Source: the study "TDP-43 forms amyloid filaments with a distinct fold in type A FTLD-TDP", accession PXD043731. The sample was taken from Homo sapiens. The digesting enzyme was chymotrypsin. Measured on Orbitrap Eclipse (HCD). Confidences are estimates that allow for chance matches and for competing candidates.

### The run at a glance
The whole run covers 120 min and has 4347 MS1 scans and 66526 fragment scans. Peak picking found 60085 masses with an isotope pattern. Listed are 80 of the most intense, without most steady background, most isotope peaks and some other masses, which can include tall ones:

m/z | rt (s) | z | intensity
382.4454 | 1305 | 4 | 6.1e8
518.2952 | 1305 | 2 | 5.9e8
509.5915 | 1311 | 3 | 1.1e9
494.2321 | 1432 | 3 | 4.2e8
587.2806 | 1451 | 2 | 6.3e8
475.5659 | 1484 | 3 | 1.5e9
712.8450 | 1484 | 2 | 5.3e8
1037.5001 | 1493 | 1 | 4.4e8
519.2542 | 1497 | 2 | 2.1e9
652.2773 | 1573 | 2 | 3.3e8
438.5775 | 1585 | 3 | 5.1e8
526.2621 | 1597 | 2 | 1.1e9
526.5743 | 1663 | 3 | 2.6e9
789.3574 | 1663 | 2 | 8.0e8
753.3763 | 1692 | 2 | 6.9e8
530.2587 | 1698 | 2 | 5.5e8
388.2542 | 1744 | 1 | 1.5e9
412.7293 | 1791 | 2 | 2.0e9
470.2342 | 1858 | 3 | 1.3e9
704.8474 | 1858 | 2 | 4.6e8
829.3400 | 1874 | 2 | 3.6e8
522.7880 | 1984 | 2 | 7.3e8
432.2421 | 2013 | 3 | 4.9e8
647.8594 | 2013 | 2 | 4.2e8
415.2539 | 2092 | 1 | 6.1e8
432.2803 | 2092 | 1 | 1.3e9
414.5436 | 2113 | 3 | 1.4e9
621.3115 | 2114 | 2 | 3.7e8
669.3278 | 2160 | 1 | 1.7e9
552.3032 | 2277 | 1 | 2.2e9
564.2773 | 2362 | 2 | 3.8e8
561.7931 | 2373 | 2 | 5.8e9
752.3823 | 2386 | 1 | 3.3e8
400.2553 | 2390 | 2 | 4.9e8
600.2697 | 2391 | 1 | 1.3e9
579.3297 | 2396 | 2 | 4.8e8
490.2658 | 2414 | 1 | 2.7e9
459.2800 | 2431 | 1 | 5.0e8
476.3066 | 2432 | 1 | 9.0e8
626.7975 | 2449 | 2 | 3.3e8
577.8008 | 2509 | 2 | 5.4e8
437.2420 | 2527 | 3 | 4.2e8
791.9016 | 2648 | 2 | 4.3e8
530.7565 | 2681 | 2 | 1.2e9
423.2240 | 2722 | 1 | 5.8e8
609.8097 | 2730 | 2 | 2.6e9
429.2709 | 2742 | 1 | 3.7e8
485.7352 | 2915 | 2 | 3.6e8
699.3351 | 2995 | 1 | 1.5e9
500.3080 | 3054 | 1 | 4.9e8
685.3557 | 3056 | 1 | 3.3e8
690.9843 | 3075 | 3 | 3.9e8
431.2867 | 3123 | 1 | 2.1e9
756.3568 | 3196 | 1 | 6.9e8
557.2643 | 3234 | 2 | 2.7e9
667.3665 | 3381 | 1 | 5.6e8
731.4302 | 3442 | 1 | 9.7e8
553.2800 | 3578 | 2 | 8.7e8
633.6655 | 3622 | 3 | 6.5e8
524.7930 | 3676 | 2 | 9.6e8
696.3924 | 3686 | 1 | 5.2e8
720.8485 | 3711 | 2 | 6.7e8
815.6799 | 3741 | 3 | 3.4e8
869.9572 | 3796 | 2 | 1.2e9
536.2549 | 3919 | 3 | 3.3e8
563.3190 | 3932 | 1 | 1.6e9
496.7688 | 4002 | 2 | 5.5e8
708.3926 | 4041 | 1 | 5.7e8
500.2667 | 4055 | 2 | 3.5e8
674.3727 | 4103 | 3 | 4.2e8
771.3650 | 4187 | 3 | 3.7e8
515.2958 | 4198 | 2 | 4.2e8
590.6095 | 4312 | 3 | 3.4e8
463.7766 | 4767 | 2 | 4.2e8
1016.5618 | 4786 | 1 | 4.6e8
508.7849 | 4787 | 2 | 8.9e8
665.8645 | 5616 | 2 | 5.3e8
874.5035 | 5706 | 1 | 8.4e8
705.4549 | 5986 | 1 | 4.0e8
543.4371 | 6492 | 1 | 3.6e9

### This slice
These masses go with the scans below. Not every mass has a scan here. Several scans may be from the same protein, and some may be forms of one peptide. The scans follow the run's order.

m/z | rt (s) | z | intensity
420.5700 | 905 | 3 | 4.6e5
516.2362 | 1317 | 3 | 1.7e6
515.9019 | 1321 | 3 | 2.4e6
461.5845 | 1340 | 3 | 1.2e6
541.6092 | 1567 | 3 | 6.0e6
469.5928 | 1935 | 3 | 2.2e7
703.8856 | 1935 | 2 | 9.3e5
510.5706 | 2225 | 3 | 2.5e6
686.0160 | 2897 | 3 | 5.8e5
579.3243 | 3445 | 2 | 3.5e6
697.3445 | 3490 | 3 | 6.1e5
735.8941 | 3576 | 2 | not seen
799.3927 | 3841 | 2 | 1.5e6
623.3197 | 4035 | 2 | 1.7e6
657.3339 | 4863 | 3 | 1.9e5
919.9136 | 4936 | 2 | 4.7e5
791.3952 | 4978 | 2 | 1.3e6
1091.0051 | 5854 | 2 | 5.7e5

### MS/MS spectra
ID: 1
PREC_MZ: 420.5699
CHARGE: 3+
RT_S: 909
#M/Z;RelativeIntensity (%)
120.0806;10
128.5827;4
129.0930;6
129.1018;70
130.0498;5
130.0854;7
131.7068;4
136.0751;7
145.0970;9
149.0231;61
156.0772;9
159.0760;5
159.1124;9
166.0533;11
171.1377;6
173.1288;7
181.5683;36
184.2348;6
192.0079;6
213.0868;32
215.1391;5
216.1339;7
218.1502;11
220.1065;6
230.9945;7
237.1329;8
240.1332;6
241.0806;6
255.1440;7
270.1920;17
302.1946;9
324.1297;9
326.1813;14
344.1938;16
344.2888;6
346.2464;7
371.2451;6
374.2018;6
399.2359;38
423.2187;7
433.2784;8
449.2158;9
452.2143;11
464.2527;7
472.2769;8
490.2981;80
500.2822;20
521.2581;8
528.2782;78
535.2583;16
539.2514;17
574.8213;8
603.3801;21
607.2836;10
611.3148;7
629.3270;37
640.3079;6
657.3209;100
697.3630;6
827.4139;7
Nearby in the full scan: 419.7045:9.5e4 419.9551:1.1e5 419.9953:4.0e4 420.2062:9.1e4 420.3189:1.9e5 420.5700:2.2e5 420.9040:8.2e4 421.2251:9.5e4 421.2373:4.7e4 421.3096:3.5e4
Rank 1: RIEEELGSKAK (99%)
Source protein: Alpha-enolase (ENO1, P06733)
Peak identities:
mz,ion
129.1018,y1-H2O
130.0854,y1-NH3
216.1339,int(SK)
218.1502,y2
270.1920,b2
302.1946,y6++
344.1938,int(GSKA)
346.2464,y3
371.2451,a3
399.2359,b3
433.2784,y4
449.2158,b8-NH3++
490.2981,y5
500.2822,a4
528.2782,b4
603.3801,y6
629.3270,a5
657.3209,b5

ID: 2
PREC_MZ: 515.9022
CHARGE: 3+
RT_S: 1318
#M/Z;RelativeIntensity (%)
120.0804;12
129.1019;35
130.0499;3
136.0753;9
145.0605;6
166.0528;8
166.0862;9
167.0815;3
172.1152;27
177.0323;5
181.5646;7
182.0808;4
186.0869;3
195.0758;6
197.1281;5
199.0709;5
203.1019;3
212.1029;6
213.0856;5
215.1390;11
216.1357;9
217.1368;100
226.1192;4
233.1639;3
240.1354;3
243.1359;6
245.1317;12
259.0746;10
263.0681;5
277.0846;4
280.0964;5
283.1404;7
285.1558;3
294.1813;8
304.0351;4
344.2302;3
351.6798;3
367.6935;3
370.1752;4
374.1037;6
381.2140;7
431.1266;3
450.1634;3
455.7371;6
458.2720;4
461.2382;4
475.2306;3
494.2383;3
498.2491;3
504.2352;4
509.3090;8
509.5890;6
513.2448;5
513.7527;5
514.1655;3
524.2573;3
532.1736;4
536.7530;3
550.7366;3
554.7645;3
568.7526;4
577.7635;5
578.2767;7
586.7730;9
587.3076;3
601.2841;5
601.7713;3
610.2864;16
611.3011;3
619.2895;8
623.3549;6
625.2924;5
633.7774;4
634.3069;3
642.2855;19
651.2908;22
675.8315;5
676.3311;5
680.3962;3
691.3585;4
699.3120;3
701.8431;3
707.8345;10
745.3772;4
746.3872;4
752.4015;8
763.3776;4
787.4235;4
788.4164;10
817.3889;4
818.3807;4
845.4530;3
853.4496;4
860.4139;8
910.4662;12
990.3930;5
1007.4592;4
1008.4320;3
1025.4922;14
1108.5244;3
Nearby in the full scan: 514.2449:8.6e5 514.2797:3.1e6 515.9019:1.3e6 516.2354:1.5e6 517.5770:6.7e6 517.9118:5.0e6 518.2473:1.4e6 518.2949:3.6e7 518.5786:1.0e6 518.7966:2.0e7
Rank 1: MIEM(+15.99)DGTENKSKF (99%)
Source protein: Alpha-enolase (ENO1, P06733)
Peak identities:
mz,ion
120.0804,imm. F
166.0862,y1
215.1390,int(IE-CO)
216.1357,int(KS)
217.1368,a2
243.1359,int(IE)
245.1317,b2
259.0746,int(EM(+15.99)-H2O)
263.0681,int(M(+15.99)D)
277.0846,int(EM(+15.99))
294.1813,y2
344.2302,int(KSK)
367.6935,y6-H2O++
381.2140,y3
455.7371,y8++
458.2720,int(NKSK)
504.2352,y9-H2O++
509.3090,y4
513.2448,y9++
577.7635,y10-H2O++
586.7730,y10++
619.2895,y11-CH4SO++
623.3549,y5
642.2855,y11-H2O++
651.2908,y11++
675.8315,y12-CH4SO++
676.3311,y12-CH4SO++ M+1
699.3120,y12-NH3++
707.8345,y12++
752.4015,y6
853.4496,y7
910.4662,y8
1025.4922,y9
1108.5244,y10-CH4SO

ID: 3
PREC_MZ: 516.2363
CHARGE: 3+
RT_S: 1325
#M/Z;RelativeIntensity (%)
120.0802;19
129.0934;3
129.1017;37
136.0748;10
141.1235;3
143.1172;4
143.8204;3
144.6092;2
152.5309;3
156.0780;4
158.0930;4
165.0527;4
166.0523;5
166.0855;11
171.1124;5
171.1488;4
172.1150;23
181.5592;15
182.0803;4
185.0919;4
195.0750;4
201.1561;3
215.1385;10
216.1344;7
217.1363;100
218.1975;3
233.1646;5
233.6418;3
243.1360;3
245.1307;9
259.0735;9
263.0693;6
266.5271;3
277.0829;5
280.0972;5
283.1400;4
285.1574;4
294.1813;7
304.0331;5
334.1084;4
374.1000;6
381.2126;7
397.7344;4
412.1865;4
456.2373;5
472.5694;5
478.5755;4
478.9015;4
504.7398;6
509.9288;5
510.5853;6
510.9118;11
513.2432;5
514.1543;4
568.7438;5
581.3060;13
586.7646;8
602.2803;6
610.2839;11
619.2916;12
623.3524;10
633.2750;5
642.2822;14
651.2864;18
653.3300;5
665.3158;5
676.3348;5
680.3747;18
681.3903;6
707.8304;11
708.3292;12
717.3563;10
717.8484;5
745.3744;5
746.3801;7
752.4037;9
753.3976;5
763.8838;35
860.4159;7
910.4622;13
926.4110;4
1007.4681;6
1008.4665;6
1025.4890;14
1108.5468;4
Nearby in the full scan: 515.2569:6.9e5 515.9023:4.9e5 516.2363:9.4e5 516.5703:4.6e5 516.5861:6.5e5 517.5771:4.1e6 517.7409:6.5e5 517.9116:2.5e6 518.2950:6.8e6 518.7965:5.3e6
Rank 1: MIEM(+15.99)DGTENKSKF via the M+1 peak (99%)
Source protein: Alpha-enolase (ENO1, P06733)
Peak identities:
mz,ion
120.0802,imm. F
166.0855,y1
217.1363,a2
245.1307,b2
294.1813,y2
381.2126,y3
504.7398,y9-NH3++
513.2432,y9++
586.7646,y10++
619.2916,y11-CH4SO++
623.3524,y5
642.2822,y11-H2O++
651.2864,y11++
707.8304,y12++
708.3292,y12++ M+1
910.4622,y8
1007.4681,y9-H2O
1008.4665,y9-NH3
1025.4890,y9

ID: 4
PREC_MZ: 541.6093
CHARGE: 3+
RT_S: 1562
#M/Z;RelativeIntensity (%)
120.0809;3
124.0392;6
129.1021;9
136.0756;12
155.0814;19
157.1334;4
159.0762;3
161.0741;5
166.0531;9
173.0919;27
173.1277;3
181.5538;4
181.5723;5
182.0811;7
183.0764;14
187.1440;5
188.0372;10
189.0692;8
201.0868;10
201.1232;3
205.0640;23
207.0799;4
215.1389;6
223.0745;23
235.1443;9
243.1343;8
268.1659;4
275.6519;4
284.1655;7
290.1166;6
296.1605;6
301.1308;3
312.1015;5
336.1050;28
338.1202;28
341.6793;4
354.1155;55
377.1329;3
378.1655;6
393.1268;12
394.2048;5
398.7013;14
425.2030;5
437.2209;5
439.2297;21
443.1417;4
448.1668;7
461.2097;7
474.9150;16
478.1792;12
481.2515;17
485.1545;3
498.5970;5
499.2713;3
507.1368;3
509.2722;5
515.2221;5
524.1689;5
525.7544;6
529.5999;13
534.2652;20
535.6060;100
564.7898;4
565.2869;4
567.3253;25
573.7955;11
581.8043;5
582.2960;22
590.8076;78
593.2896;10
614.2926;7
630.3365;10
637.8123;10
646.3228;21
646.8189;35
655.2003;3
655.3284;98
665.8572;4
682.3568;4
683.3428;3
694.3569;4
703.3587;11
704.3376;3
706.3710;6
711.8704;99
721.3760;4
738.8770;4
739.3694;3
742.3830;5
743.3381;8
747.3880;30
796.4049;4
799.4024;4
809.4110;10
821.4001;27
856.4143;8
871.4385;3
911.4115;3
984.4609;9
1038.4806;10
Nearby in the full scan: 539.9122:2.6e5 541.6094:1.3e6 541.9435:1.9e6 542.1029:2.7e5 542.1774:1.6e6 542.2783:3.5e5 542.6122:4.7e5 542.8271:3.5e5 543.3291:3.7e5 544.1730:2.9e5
Rank 1: EALELRDNDKTRY (99%)
Source protein: Alpha-enolase (ENO1, P06733)
Peak identities:
mz,ion
136.0756,imm. Y
173.0919,a2
182.0811,y1
183.0764,b2-H2O
201.0868,b2
215.1389,int(LE-CO)
243.1343,int(LE)
275.6519,y4-NH3++
284.1655,y4++
296.1605,b3-H2O
341.6793,y5++
398.7013,y6++
425.2030,b4-H2O
437.2209,y10+++
439.2297,y3
474.9150,y11+++
498.5970,y12+++
525.7544,y8-NH3++
534.2652,y8++
535.6060,precursor-H2O+++
567.3253,y4
581.8043,y9-H2O++
582.2960,y9-NH3++
590.8076,y9++
646.3228,y10-H2O++
646.8189,y10-NH3++
655.3284,y10++
682.3568,y5
703.3587,y11-NH3++
711.8704,y11++
721.3760,b12++
738.8770,y12-NH3++
747.3880,y12++
809.4110,b7-H2O
1038.4806,b9-H2O

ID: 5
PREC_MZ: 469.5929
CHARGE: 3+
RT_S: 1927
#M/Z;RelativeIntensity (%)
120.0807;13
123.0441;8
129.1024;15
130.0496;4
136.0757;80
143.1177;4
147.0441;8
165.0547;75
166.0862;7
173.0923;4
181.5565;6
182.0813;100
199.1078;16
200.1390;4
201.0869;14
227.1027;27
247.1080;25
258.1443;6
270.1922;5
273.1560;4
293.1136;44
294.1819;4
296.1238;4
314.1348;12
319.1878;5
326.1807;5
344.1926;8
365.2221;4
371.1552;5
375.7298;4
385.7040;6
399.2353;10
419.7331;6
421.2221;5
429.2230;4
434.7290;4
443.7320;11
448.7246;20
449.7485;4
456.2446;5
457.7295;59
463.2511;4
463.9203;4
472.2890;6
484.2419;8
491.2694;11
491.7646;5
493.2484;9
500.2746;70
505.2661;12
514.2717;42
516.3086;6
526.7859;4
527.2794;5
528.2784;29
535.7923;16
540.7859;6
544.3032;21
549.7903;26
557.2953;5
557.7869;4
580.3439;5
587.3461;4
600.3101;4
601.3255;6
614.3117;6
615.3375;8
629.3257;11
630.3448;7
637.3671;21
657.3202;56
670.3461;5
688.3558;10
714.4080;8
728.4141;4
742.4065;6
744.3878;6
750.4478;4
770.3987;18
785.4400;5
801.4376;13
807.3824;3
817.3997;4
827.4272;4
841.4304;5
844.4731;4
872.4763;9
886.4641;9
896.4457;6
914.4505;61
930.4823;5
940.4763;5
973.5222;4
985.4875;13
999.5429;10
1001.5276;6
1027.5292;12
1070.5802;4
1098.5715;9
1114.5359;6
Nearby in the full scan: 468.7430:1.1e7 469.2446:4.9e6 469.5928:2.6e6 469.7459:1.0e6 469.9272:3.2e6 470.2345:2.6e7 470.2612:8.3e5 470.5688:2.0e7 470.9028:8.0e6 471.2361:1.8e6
Against scan 1, this peptide measures about 147.07 Da heavier. Shared peaks include that scan's b2, b3, b4 and b5. Moved by the same mass, divided by the ion's charge: scan 1's y2 to 365.2221 (y3 here), y4 to 580.3439 (y5 here), y5 to 637.3671 (y6 here), y6 to 750.4478 (y7 here), y6++ to 375.7298 (y7++ here).
Rank 1: RIEEELGSKAKF (99%)
Source protein: Alpha-enolase (ENO1, P06733)
Peak identities:
mz,ion
120.0807,imm. F
166.0862,y1
258.1443,int(LGS)
270.1922,b2
273.1560,int(GSK)
294.1819,y2
319.1878,y6++
344.1926,int(GSKA)
365.2221,y3
375.7298,y7++
385.7040,b6++
399.2353,b3
448.7246,b8-H2O++
457.7295,b8++
463.9203,precursor-NH3+++
528.2784,b4
557.2953,b10++
580.3439,y5
629.3257,a5
637.3671,y6
657.3202,b5
742.4065,a6
750.4478,y7
770.3987,b6
827.4272,b7
886.4641,a8
896.4457,b8-H2O
914.4505,b8

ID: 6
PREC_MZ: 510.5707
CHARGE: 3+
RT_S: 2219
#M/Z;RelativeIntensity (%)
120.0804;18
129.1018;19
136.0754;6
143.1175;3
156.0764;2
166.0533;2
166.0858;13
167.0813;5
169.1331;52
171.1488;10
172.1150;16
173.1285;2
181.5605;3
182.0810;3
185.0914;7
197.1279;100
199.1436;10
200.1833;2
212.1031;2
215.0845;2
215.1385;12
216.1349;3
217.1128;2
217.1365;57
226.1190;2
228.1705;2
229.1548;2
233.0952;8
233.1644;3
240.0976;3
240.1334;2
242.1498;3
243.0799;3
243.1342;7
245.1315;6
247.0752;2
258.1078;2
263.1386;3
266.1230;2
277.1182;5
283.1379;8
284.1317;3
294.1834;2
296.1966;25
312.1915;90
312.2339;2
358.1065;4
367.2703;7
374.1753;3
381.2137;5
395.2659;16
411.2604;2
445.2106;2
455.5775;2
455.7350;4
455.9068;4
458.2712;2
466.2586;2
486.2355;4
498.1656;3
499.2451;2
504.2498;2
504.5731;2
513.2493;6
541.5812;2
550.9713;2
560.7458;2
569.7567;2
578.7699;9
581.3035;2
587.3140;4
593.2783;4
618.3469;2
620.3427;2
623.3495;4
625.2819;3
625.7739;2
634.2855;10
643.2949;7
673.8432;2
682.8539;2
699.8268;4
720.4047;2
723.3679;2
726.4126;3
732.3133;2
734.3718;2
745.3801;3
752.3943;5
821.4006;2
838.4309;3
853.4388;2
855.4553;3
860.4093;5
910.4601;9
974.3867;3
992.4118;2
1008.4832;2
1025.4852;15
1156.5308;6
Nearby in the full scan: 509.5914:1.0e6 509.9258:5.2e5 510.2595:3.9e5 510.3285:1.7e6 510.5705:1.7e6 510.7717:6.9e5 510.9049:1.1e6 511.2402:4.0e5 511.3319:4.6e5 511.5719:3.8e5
Relative to scan 2, this peptide measures about 15.99 Da lighter. Shared peaks include that scan's y3, y5, y6, y7, y8, y8++, y9 and y9++. Moved by the same mass, divided by the ion's charge: that scan's y10++ to 578.7699, y11++ to 643.2949, y12++ to 699.8268.
Rank 1: MIEMDGTENKSKF (99%)
Source protein: Alpha-enolase (ENO1, P06733)
Peak identities:
mz,ion
120.0804,imm. F
166.0858,y1
217.1365,a2
245.1315,b2
294.1834,y2
374.1753,b3
381.2137,y3
455.7350,y8++
458.2712,int(NKSK)
504.2498,y9-H2O++
504.5731,precursor-H2O+++
513.2493,y9++
569.7567,y10-H2O++
578.7699,y10++
623.3495,y5
634.2855,y11-H2O++
643.2949,y11++
699.8268,y12++
734.3718,y6-H2O
752.3943,y6
853.4388,y7
910.4601,y8
1025.4852,y9
1156.5308,y10

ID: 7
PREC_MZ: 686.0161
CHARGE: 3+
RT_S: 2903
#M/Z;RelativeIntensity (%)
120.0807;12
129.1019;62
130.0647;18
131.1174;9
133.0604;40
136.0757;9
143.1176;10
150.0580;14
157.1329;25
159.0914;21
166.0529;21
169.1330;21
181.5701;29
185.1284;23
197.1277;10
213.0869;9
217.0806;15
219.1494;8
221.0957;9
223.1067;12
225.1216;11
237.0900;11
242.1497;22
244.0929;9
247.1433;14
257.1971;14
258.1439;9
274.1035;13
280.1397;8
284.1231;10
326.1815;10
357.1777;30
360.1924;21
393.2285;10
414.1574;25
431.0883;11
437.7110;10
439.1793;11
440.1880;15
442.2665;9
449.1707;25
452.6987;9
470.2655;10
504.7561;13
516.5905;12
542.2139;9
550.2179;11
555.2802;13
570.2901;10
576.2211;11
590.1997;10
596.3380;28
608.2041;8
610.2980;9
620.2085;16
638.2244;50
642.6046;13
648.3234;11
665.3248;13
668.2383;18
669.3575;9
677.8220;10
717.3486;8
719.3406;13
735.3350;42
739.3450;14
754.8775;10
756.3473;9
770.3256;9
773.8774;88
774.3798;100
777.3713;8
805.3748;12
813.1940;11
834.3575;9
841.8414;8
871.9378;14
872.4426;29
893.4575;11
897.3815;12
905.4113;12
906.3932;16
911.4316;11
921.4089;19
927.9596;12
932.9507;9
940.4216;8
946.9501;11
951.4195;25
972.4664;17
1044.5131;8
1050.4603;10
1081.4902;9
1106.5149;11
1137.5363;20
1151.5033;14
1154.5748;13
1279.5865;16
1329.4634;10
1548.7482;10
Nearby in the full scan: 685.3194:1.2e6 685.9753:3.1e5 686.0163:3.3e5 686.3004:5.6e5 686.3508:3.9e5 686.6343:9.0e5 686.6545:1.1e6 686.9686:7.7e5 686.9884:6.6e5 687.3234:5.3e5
Rank 1: LAEPVPGIKAEPDESNARY (90%)
Source protein: Ubiquitin-conjugating enzyme E2 N (UBE2N, P61088) (or a close relative)
Peak identities:
mz,ion
136.0757,imm. Y
157.1329,a2
185.1284,b2
610.2980,y5
648.3234,y18+++
739.3450,y6
773.8774,y14++
774.3798,y14++ M+1
871.9378,y16++
927.9596,y17-NH3++
951.4195,y8
1151.5033,y10
1279.5865,y11

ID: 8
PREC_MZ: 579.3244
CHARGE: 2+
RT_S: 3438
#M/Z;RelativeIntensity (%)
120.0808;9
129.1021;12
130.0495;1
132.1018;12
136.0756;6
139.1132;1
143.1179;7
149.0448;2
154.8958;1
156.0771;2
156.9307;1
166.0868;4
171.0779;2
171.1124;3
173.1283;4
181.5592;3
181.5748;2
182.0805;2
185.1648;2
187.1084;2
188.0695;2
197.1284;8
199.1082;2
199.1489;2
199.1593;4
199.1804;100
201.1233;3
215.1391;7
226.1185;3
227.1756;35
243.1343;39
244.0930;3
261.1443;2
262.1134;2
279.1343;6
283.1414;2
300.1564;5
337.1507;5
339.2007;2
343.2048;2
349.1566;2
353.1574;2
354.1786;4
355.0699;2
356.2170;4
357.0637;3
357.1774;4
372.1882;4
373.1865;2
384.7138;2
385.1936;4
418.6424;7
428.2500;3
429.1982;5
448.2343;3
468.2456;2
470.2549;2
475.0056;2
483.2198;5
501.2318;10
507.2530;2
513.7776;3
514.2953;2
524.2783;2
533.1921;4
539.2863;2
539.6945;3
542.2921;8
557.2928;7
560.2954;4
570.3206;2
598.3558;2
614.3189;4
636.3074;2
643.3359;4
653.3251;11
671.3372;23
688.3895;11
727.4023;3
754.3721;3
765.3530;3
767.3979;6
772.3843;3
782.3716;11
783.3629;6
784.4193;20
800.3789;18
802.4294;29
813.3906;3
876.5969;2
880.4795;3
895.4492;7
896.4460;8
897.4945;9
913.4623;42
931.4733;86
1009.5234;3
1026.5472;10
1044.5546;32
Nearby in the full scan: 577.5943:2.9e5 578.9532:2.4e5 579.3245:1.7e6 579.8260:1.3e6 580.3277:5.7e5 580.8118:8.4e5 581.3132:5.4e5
Rank 1: ILENKEGLEL (99%)
Source protein: Alpha-enolase (ENO1, P06733)
Peak identities:
mz,ion
132.1018,y1
143.1179,int(GL-CO)
171.1124,int(GL)
199.1804,a2
227.1756,b2
243.1343,y2-H2O
244.0930,int(EN)
261.1443,y2
300.1564,int(EGL)
354.1786,int(ENK-H2O)
356.2170,b3
357.1774,int(LEN)
372.1882,int(ENK)
428.2500,int(KEGL)
429.1982,int(EGLE)
501.2318,int(ENKE)
513.7776,b9++
560.2954,y5
570.3206,precursor-H2O++
598.3558,b5
688.3895,y6
727.4023,b6
767.3979,b7-NH3
784.4193,b7
802.4294,y7
880.4795,b8-NH3
913.4623,y8-H2O
931.4733,y8
1009.5234,b9-NH3
1026.5472,b9
1044.5546,y9

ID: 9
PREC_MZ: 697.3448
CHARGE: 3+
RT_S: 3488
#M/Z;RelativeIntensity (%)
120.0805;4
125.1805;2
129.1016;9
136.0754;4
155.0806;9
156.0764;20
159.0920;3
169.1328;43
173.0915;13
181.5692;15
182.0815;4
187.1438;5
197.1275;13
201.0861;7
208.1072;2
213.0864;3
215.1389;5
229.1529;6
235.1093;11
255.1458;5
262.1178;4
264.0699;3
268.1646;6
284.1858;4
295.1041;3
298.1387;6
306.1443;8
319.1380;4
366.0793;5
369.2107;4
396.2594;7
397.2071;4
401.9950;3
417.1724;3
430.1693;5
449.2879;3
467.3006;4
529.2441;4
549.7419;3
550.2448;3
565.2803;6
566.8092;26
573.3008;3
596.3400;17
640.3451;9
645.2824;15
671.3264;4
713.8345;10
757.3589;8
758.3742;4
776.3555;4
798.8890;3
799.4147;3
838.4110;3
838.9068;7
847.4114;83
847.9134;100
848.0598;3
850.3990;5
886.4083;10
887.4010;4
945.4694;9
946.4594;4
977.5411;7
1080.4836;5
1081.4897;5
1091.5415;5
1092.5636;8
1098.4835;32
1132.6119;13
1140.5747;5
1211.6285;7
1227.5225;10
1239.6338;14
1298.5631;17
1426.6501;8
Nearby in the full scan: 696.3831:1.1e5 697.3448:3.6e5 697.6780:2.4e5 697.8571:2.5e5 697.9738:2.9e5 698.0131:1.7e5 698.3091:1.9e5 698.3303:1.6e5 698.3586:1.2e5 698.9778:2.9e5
Rank 1: AEPVPGIKAEPDESNARYF (99%)
Source protein: Ubiquitin-conjugating enzyme E2 N (UBE2N, P61088) (or a close relative)
Peak identities:
mz,ion
120.0805,imm. F
136.0754,imm. Y
173.0915,a2
201.0861,b2
268.1646,int(PGI)
298.1387,b3
369.2107,a4
396.2594,int(PGIK)
397.2071,b4
549.7419,y9++
550.2448,y9++ M+1
596.3400,int(PGIKAE)
713.8345,y12++
757.3589,y6
798.8890,y14++
838.4110,y15-H2O++
838.9068,y15-H2O++ M+1
847.4114,y15++
847.9134,y15++ M+1
886.4083,y7
945.4694,y17++
1098.4835,y9
1227.5225,y10
1298.5631,y11
1426.6501,y12

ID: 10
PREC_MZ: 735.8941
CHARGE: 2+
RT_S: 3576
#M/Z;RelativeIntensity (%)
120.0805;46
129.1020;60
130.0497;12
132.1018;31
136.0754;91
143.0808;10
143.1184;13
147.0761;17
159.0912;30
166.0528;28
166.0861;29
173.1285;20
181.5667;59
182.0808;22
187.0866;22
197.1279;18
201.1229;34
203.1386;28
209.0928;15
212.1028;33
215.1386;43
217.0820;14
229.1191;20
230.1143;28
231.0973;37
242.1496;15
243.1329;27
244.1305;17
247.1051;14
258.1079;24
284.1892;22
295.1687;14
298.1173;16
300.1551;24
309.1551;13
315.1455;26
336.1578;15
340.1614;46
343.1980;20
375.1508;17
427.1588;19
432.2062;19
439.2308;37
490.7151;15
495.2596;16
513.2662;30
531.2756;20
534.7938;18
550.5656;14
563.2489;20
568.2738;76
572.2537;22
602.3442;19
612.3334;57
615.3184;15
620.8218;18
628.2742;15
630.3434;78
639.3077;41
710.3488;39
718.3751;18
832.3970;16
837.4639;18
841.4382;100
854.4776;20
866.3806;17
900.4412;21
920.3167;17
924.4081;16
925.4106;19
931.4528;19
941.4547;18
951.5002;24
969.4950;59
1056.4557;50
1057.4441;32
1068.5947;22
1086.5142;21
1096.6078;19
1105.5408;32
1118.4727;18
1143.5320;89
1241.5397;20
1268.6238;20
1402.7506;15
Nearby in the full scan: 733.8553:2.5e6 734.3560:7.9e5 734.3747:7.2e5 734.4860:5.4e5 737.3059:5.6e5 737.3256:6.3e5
Rank 1: ESKSVVPGGGAVEAAL (99%)
Source protein: T-complex protein 1 subunit alpha (TCP1, P17987)
Peak identities:
mz,ion
132.1018,y1
203.1386,y2
212.1028,int(PGG)
217.0820,b2
300.1551,int(AVE)
340.1614,int(PGGGA)
432.2062,b4
439.2308,int(PGGGAV)
513.2662,b5-H2O
531.2756,b5
534.7938,b12++
602.3442,a6
612.3334,b6-H2O
630.3434,b6
841.4382,b9
951.5002,b11-H2O
969.4950,b11

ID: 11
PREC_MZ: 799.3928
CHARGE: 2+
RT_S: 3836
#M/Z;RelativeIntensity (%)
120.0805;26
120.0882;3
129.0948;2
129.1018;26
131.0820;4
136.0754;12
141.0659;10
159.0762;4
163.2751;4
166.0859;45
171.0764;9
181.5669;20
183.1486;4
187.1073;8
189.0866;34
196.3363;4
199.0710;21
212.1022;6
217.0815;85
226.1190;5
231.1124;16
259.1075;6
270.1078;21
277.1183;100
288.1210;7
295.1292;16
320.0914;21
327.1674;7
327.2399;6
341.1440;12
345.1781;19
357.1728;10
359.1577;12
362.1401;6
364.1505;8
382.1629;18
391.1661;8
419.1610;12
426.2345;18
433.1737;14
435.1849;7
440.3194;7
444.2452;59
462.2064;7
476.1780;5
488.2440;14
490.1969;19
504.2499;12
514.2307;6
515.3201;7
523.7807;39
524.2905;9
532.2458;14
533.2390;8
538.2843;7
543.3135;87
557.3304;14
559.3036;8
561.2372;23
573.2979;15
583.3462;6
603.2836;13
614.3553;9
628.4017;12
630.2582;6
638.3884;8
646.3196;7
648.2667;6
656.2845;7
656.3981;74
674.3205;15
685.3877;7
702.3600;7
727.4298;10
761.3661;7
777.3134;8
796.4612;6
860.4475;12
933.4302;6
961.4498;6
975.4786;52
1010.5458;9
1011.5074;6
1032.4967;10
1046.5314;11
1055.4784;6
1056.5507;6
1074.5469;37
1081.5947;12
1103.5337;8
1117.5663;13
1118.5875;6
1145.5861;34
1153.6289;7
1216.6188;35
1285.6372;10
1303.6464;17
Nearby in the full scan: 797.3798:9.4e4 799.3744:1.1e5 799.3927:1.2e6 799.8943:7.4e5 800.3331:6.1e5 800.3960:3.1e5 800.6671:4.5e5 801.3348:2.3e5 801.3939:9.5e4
Rank 1: TDKVVIGM(+15.99)DVAASEF (99%)
Source protein: Alpha-enolase (ENO1, P06733)
Peak identities:
mz,ion
120.0805,imm. F
131.0820,int(AS-CO)
141.0659,int(AS-H2O)
159.0762,int(AS)
166.0859,y1
189.0866,a2
199.0710,b2-H2O
217.0815,b2
270.1078,int(ASE-H2O)
277.1183,y2-H2O
288.1210,int(ASE)
295.1292,y2
320.0914,int(GM(+15.99)D)
327.1674,b3-H2O
327.2399,int(KVV)
345.1781,b3
359.1577,int(AASE)
362.1401,int(M(+15.99)DV)
364.1505,y3-H2O
382.1629,y3
419.1610,int(GM(+15.99)DV)
426.2345,b4-H2O
433.1737,int(IGM(+15.99)D)
435.1849,y4-H2O
440.3194,int(KVVI)
444.2452,b4
488.2440,b9++
515.3201,a5
543.3135,b5
573.2979,b11++
628.4017,a6
638.3884,b6-H2O
656.3981,b6
796.4612,b8-CH4SO
860.4475,b8
975.4786,b9
1010.5458,b10-CH4SO
1055.4784,y10
1056.5507,b10-H2O
1074.5469,b10
1081.5947,b11-CH4SO
1145.5861,b11
1216.6188,b12
1285.6372,b13-H2O
1303.6464,b13

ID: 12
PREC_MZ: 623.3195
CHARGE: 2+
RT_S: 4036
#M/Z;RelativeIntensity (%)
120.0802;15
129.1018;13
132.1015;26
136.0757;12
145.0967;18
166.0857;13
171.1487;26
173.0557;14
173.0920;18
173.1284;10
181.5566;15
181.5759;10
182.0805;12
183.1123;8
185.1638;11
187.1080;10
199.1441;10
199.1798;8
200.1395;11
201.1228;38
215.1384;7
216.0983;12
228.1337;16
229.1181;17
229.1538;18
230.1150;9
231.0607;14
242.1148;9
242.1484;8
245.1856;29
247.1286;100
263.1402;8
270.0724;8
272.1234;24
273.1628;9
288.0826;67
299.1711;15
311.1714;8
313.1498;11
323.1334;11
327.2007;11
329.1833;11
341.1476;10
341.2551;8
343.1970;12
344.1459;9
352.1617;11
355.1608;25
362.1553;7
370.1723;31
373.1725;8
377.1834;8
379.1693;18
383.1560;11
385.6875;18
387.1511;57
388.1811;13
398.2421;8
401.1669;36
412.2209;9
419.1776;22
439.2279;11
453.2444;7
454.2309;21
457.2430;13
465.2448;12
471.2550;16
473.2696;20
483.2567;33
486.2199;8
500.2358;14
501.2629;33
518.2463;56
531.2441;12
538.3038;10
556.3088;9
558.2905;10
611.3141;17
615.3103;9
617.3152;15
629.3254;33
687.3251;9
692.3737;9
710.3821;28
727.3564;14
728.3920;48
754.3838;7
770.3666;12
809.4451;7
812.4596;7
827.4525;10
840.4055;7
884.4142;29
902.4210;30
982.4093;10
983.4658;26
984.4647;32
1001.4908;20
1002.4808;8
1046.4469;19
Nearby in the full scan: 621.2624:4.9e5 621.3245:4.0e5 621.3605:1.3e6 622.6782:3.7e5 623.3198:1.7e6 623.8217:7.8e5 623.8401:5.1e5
Rank 1: TASAGIQVVGDDL (99%)
Source protein: Alpha-enolase (ENO1, P06733)
Peak identities:
mz,ion
132.1015,y1
145.0967,a2
173.0920,b2
216.0983,int(SAG)
229.1181,y2-H2O
230.1150,int(ASA)
242.1148,b3-H2O
242.1484,int(AGI)
247.1286,y2
272.1234,int(VGD)
288.0826,int(GDD)
299.1711,int(GIQ)
313.1498,b4-H2O
327.2007,int(QVV)
329.1833,int(SAGI)
344.1459,y3-H2O
362.1553,y3
370.1723,b5-H2O
387.1511,int(VGDD)
388.1811,b5
398.2421,int(GIQV)
401.1669,y4-H2O
419.1776,y4
473.2696,a6
483.2567,b6-H2O
500.2358,y5-H2O
501.2629,b6
518.2463,y5
611.3141,b7-H2O
617.3152,y6
629.3254,b7
710.3821,b8-H2O
727.3564,y7-H2O
728.3920,b8
809.4451,b9-H2O
827.4525,b9

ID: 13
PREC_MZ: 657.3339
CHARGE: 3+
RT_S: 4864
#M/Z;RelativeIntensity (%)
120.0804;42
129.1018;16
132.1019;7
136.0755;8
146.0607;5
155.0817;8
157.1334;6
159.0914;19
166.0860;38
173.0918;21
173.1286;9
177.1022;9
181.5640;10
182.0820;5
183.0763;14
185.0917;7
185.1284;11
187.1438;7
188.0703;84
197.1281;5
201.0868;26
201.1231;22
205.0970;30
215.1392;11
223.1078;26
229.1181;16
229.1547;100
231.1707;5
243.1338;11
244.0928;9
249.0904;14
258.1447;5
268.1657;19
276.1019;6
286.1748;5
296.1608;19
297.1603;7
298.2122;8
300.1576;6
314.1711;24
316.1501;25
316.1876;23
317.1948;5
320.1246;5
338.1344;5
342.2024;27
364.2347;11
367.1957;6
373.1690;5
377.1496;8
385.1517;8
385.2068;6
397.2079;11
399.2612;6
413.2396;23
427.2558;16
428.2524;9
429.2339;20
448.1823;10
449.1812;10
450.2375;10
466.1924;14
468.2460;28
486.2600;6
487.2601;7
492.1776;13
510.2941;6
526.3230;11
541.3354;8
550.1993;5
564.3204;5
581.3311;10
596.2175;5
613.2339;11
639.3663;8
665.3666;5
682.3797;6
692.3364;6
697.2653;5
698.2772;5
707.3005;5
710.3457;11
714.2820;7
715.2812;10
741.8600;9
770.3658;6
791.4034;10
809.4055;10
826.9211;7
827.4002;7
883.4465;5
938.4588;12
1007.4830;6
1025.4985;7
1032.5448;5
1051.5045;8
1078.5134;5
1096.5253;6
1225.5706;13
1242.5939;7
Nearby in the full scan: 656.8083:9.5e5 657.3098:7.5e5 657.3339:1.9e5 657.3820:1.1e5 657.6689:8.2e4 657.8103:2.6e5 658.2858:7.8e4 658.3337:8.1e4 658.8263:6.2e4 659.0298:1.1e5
Rank 1: IIHGSDSVESAEKEIGLW (90%)
Source protein: Nucleoside diphosphate kinase A (NME1, P15531)
Peak identities:
mz,ion
159.0914,imm. W
205.0970,y1
364.2347,b3
692.3364,b7-H2O
710.3457,b7
741.8600,b14++
791.4034,b8-H2O
809.4055,b8
826.9211,b16++
883.4465,b17++
938.4588,b9
1007.4830,b10-H2O
1025.4985,b10
1032.5448,y9
1078.5134,b11-H2O
1096.5253,b11
1225.5706,b12

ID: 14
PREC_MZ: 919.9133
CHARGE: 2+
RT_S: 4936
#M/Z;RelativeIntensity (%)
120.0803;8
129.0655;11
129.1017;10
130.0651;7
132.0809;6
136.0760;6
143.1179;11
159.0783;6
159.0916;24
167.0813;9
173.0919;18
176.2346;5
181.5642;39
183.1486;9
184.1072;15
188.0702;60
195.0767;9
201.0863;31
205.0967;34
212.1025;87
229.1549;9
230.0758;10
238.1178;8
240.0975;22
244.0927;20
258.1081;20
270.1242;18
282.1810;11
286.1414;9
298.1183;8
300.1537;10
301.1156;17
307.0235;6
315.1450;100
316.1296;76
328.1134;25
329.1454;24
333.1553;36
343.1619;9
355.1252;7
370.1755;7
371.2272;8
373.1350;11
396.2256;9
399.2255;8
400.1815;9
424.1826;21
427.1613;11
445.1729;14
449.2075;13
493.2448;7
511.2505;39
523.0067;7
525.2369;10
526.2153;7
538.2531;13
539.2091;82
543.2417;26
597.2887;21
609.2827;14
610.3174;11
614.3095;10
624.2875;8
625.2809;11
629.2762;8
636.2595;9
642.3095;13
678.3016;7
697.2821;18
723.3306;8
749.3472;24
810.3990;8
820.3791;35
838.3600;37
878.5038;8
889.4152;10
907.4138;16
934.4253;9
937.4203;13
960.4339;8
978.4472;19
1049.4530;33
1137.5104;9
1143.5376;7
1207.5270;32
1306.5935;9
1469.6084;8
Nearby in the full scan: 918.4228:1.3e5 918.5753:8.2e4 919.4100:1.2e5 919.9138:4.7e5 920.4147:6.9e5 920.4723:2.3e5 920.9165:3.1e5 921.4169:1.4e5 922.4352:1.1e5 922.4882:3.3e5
Rank 1: SAPNPDDPLANDVAEQW (99%)
Source protein: Ubiquitin-conjugating enzyme E2 N (UBE2N, P61088)
Peak identities:
mz,ion
159.0783,b2
159.0916,imm. W
205.0967,y1
238.1178,b3-H2O
282.1810,int(PLA)
286.1414,int(DVA)
300.1537,int(VAE)
301.1156,int(AND)
315.1450,y2-H2O
316.1296,y2-NH3
328.1134,int(PDD)
329.1454,int(NDV)
333.1553,y2
370.1755,b4
396.2256,int(PLAN)
400.1815,int(ANDV)
424.1826,int(PNPD)
445.1729,y3-NH3
449.2075,b5-H2O
511.2505,int(PLAND)
538.2531,int(PDDPL)
539.2091,int(PNPDD)
610.3174,int(PLANDV)
636.2595,int(PNPDDP)
697.2821,b7
889.4152,b9-H2O
907.4138,b9
960.4339,b10-H2O
978.4472,b10
1207.5270,b12
1306.5935,b13

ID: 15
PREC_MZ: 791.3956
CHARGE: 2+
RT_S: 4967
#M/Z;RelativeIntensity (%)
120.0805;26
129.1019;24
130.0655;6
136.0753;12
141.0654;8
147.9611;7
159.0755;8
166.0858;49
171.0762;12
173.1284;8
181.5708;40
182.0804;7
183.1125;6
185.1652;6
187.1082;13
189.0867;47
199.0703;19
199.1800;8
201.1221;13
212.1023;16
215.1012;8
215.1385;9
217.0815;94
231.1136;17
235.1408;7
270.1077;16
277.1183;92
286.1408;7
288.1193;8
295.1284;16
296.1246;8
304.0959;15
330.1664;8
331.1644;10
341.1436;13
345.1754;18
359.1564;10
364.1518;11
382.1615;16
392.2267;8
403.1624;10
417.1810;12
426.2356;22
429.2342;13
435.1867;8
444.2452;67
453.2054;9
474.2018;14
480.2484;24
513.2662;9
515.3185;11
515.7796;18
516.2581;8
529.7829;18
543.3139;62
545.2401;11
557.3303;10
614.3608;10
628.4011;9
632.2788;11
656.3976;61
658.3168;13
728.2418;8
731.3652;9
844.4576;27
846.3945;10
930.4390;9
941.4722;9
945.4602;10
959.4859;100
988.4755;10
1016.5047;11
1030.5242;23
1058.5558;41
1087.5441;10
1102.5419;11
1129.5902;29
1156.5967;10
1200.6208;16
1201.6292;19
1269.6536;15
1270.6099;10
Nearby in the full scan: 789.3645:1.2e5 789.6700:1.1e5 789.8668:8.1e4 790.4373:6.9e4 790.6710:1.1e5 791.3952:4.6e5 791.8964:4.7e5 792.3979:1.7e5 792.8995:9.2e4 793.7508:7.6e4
Compared with scan 11, the neutral mass is about 15.99 Da lighter. The peaks in common include that scan's b2, b3, b4, b5, b6, y1, y2 and y3. Shifted by that mass, divided by the ion's charge: scan 11's b8 to 844.4576, b9 to 959.4859, b9++ to 480.2484, b10 to 1058.5558, b11 to 1129.5902.
Rank 1: TDKVVIGMDVAASEF (99%)
Source protein: Alpha-enolase (ENO1, P06733)
Peak identities:
mz,ion
120.0805,imm. F
141.0654,int(AS-H2O)
159.0755,int(AS)
166.0858,y1
187.1082,int(DV-CO)
189.0867,a2
199.0703,b2-H2O
215.1012,int(DV)
217.0815,b2
270.1077,int(ASE-H2O)
277.1183,y2-H2O
286.1408,int(DVA)
288.1193,int(ASE)
295.1284,y2
304.0959,int(GMD)
345.1754,b3
359.1564,int(AASE)
364.1518,y3-H2O
382.1615,y3
403.1624,int(GMDV)
417.1810,int(IGMD)
426.2356,b4-H2O
435.1867,y4-H2O
444.2452,b4
480.2484,b9++
515.3185,a5
529.7829,b10++
543.3139,b5
628.4011,a6
656.3976,b6
844.4576,b8
941.4722,b9-H2O
959.4859,b9
1058.5558,b10
1129.5902,b11
1200.6208,b12
1201.6292,b12 M+1
1269.6536,b13-H2O

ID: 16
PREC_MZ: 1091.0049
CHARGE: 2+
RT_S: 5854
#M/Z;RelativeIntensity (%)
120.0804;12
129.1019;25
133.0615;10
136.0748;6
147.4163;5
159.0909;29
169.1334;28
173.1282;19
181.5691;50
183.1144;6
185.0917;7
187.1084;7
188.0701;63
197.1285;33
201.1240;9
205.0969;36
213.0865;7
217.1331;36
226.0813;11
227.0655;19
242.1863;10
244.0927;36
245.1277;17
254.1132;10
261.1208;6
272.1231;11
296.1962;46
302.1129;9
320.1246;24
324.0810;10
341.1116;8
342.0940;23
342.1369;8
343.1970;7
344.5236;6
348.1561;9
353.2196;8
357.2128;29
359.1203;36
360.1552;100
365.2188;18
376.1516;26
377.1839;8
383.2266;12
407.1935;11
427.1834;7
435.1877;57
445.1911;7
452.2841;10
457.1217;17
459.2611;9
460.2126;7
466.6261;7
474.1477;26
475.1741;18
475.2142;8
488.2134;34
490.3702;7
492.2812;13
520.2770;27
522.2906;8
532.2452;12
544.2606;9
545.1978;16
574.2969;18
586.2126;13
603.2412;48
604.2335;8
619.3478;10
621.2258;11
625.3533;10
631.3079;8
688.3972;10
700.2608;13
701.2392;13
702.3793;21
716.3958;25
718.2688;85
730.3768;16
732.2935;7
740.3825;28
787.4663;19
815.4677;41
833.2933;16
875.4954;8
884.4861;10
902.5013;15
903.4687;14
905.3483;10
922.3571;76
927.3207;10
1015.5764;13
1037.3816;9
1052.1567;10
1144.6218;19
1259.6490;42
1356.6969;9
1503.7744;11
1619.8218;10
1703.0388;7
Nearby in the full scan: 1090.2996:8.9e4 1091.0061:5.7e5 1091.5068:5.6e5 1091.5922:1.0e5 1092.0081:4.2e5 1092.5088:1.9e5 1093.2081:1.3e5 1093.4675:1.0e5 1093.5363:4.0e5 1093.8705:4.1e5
Rank 1: IKDYPVVSIEDPFDQDDW (99%)
Source protein: Alpha-enolase (ENO1, P06733)
Peak identities:
mz,ion
120.0804,imm. F
136.0748,imm. Y
159.0909,imm. W
205.0969,y1
242.1863,b2
296.1962,int(PVV)
302.1129,y2-H2O
320.1246,y2
357.2128,b3
359.1203,int(DQD)
360.1552,int(DPF)
376.1516,int(DYP)
383.2266,int(PVVS)
407.1935,int(KDY)
445.1911,int(SIED)
459.2611,int(YPVV)
474.1477,int(DQDD)
488.2134,int(PFDQ)
492.2812,a4
520.2770,b4
545.1978,y4-H2O
603.2412,int(PFDQD)
625.3533,int(PVVSIE)
688.3972,a6
716.3958,b6
718.2688,int(PFDQDD)
787.4663,a7
815.4677,b7
884.4861,b8-H2O
902.5013,b8
922.3571,y7
1015.5764,b9
1037.3816,y8
1144.6218,b10
1259.6490,b11
1356.6969,b12
1503.7744,b13

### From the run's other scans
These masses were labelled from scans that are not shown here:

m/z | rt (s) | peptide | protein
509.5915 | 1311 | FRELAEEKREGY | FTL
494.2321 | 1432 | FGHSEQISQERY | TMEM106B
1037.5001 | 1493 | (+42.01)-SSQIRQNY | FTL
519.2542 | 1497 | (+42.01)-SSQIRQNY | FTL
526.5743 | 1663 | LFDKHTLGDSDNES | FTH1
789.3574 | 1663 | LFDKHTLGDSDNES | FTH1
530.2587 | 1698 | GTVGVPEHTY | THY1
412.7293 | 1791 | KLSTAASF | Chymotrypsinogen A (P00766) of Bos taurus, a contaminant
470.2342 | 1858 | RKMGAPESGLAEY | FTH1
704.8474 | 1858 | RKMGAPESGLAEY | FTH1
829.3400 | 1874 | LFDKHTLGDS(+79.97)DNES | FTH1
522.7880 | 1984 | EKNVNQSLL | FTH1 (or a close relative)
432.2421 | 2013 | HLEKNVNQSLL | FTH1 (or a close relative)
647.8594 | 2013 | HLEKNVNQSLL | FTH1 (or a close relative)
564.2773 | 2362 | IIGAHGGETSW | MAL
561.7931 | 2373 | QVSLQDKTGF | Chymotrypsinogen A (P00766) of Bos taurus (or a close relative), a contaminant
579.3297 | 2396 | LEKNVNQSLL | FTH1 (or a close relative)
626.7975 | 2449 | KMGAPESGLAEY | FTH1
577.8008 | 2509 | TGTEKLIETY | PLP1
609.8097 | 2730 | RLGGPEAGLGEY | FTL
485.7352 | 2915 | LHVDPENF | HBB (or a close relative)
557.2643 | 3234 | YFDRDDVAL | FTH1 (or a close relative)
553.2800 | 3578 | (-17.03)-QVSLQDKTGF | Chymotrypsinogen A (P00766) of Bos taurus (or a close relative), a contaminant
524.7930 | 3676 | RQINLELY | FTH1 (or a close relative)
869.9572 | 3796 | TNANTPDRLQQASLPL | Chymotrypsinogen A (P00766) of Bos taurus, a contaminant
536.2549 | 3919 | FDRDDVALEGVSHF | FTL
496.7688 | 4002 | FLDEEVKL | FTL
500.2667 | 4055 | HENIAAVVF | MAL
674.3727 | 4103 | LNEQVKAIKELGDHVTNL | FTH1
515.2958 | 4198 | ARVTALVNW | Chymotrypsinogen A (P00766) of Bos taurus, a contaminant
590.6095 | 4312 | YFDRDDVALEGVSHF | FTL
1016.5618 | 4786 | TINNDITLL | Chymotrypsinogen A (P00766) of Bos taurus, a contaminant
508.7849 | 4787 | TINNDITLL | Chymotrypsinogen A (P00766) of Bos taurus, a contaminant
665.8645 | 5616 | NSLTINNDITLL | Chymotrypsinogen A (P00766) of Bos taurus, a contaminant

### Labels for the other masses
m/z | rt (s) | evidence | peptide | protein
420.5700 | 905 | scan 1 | RIEEELGSKAK | ENO1
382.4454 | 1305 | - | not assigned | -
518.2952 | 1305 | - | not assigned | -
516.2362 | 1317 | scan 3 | MIEM(+15.99)DGTENKSKF via the M+1 peak | ENO1
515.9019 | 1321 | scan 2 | MIEM(+15.99)DGTENKSKF | ENO1
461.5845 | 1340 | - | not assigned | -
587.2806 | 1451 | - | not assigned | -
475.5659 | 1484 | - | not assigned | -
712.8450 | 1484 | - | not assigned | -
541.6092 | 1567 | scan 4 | EALELRDNDKTRY | ENO1
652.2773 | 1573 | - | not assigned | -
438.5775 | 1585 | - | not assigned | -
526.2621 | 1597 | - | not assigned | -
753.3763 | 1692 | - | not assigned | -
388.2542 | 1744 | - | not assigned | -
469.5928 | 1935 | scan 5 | RIEEELGSKAKF | ENO1
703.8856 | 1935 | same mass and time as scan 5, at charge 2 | RIEEELGSKAKF | ENO1
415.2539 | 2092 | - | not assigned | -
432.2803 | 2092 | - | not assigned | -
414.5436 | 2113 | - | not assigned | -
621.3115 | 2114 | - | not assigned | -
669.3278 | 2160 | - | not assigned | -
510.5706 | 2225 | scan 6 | MIEMDGTENKSKF | ENO1
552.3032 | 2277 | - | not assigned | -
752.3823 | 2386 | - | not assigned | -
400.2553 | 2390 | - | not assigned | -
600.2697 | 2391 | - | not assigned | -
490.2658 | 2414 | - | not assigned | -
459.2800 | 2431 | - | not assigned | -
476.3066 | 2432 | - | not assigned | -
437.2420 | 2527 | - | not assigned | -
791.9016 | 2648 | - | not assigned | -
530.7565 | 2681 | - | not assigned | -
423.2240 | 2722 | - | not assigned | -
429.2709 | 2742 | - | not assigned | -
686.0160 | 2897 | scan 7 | LAEPVPGIKAEPDESNARY | UBE2N (or a close relative)
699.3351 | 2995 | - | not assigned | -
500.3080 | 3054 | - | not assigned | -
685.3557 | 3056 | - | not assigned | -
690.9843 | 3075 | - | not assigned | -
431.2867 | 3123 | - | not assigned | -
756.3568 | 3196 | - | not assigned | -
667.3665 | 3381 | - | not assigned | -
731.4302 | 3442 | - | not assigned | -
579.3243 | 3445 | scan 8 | ILENKEGLEL | ENO1
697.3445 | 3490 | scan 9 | AEPVPGIKAEPDESNARYF | UBE2N (or a close relative)
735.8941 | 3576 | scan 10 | ESKSVVPGGGAVEAAL | TCP1
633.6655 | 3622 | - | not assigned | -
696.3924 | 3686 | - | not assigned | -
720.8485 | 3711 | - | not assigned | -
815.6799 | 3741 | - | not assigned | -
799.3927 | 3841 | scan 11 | TDKVVIGM(+15.99)DVAASEF | ENO1
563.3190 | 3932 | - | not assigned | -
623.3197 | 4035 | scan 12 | TASAGIQVVGDDL | ENO1
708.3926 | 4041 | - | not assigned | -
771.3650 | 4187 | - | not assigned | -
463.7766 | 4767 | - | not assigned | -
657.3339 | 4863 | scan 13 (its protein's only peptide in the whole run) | IIHGSDSVESAEKEIGLW | NME1 (rests on one peptide)
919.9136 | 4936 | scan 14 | SAPNPDDPLANDVAEQW | UBE2N
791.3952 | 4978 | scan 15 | TDKVVIGMDVAASEF | ENO1
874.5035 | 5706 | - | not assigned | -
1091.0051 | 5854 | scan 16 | IKDYPVVSIEDPFDQDDW | ENO1
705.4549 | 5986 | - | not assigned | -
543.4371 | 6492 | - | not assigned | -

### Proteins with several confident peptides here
- Scans 1, 2, 3, 4, 5, 6, 8, 11, 12, 15 and 16: 8 peptides of Alpha-enolase (ENO1, P06733). These scans cover residues 45-57, 94-106, 217-226, 237-251, 284-301, 308-320 and 412-423 of its 434 residues.
- Scans 7, 9 and 14: 3 peptides of Ubiquitin-conjugating enzyme E2 N (UBE2N, P61088). These scans cover residues 16-35 and 113-129 of its 152 residues. 2 of the peptides could also come from a close relative.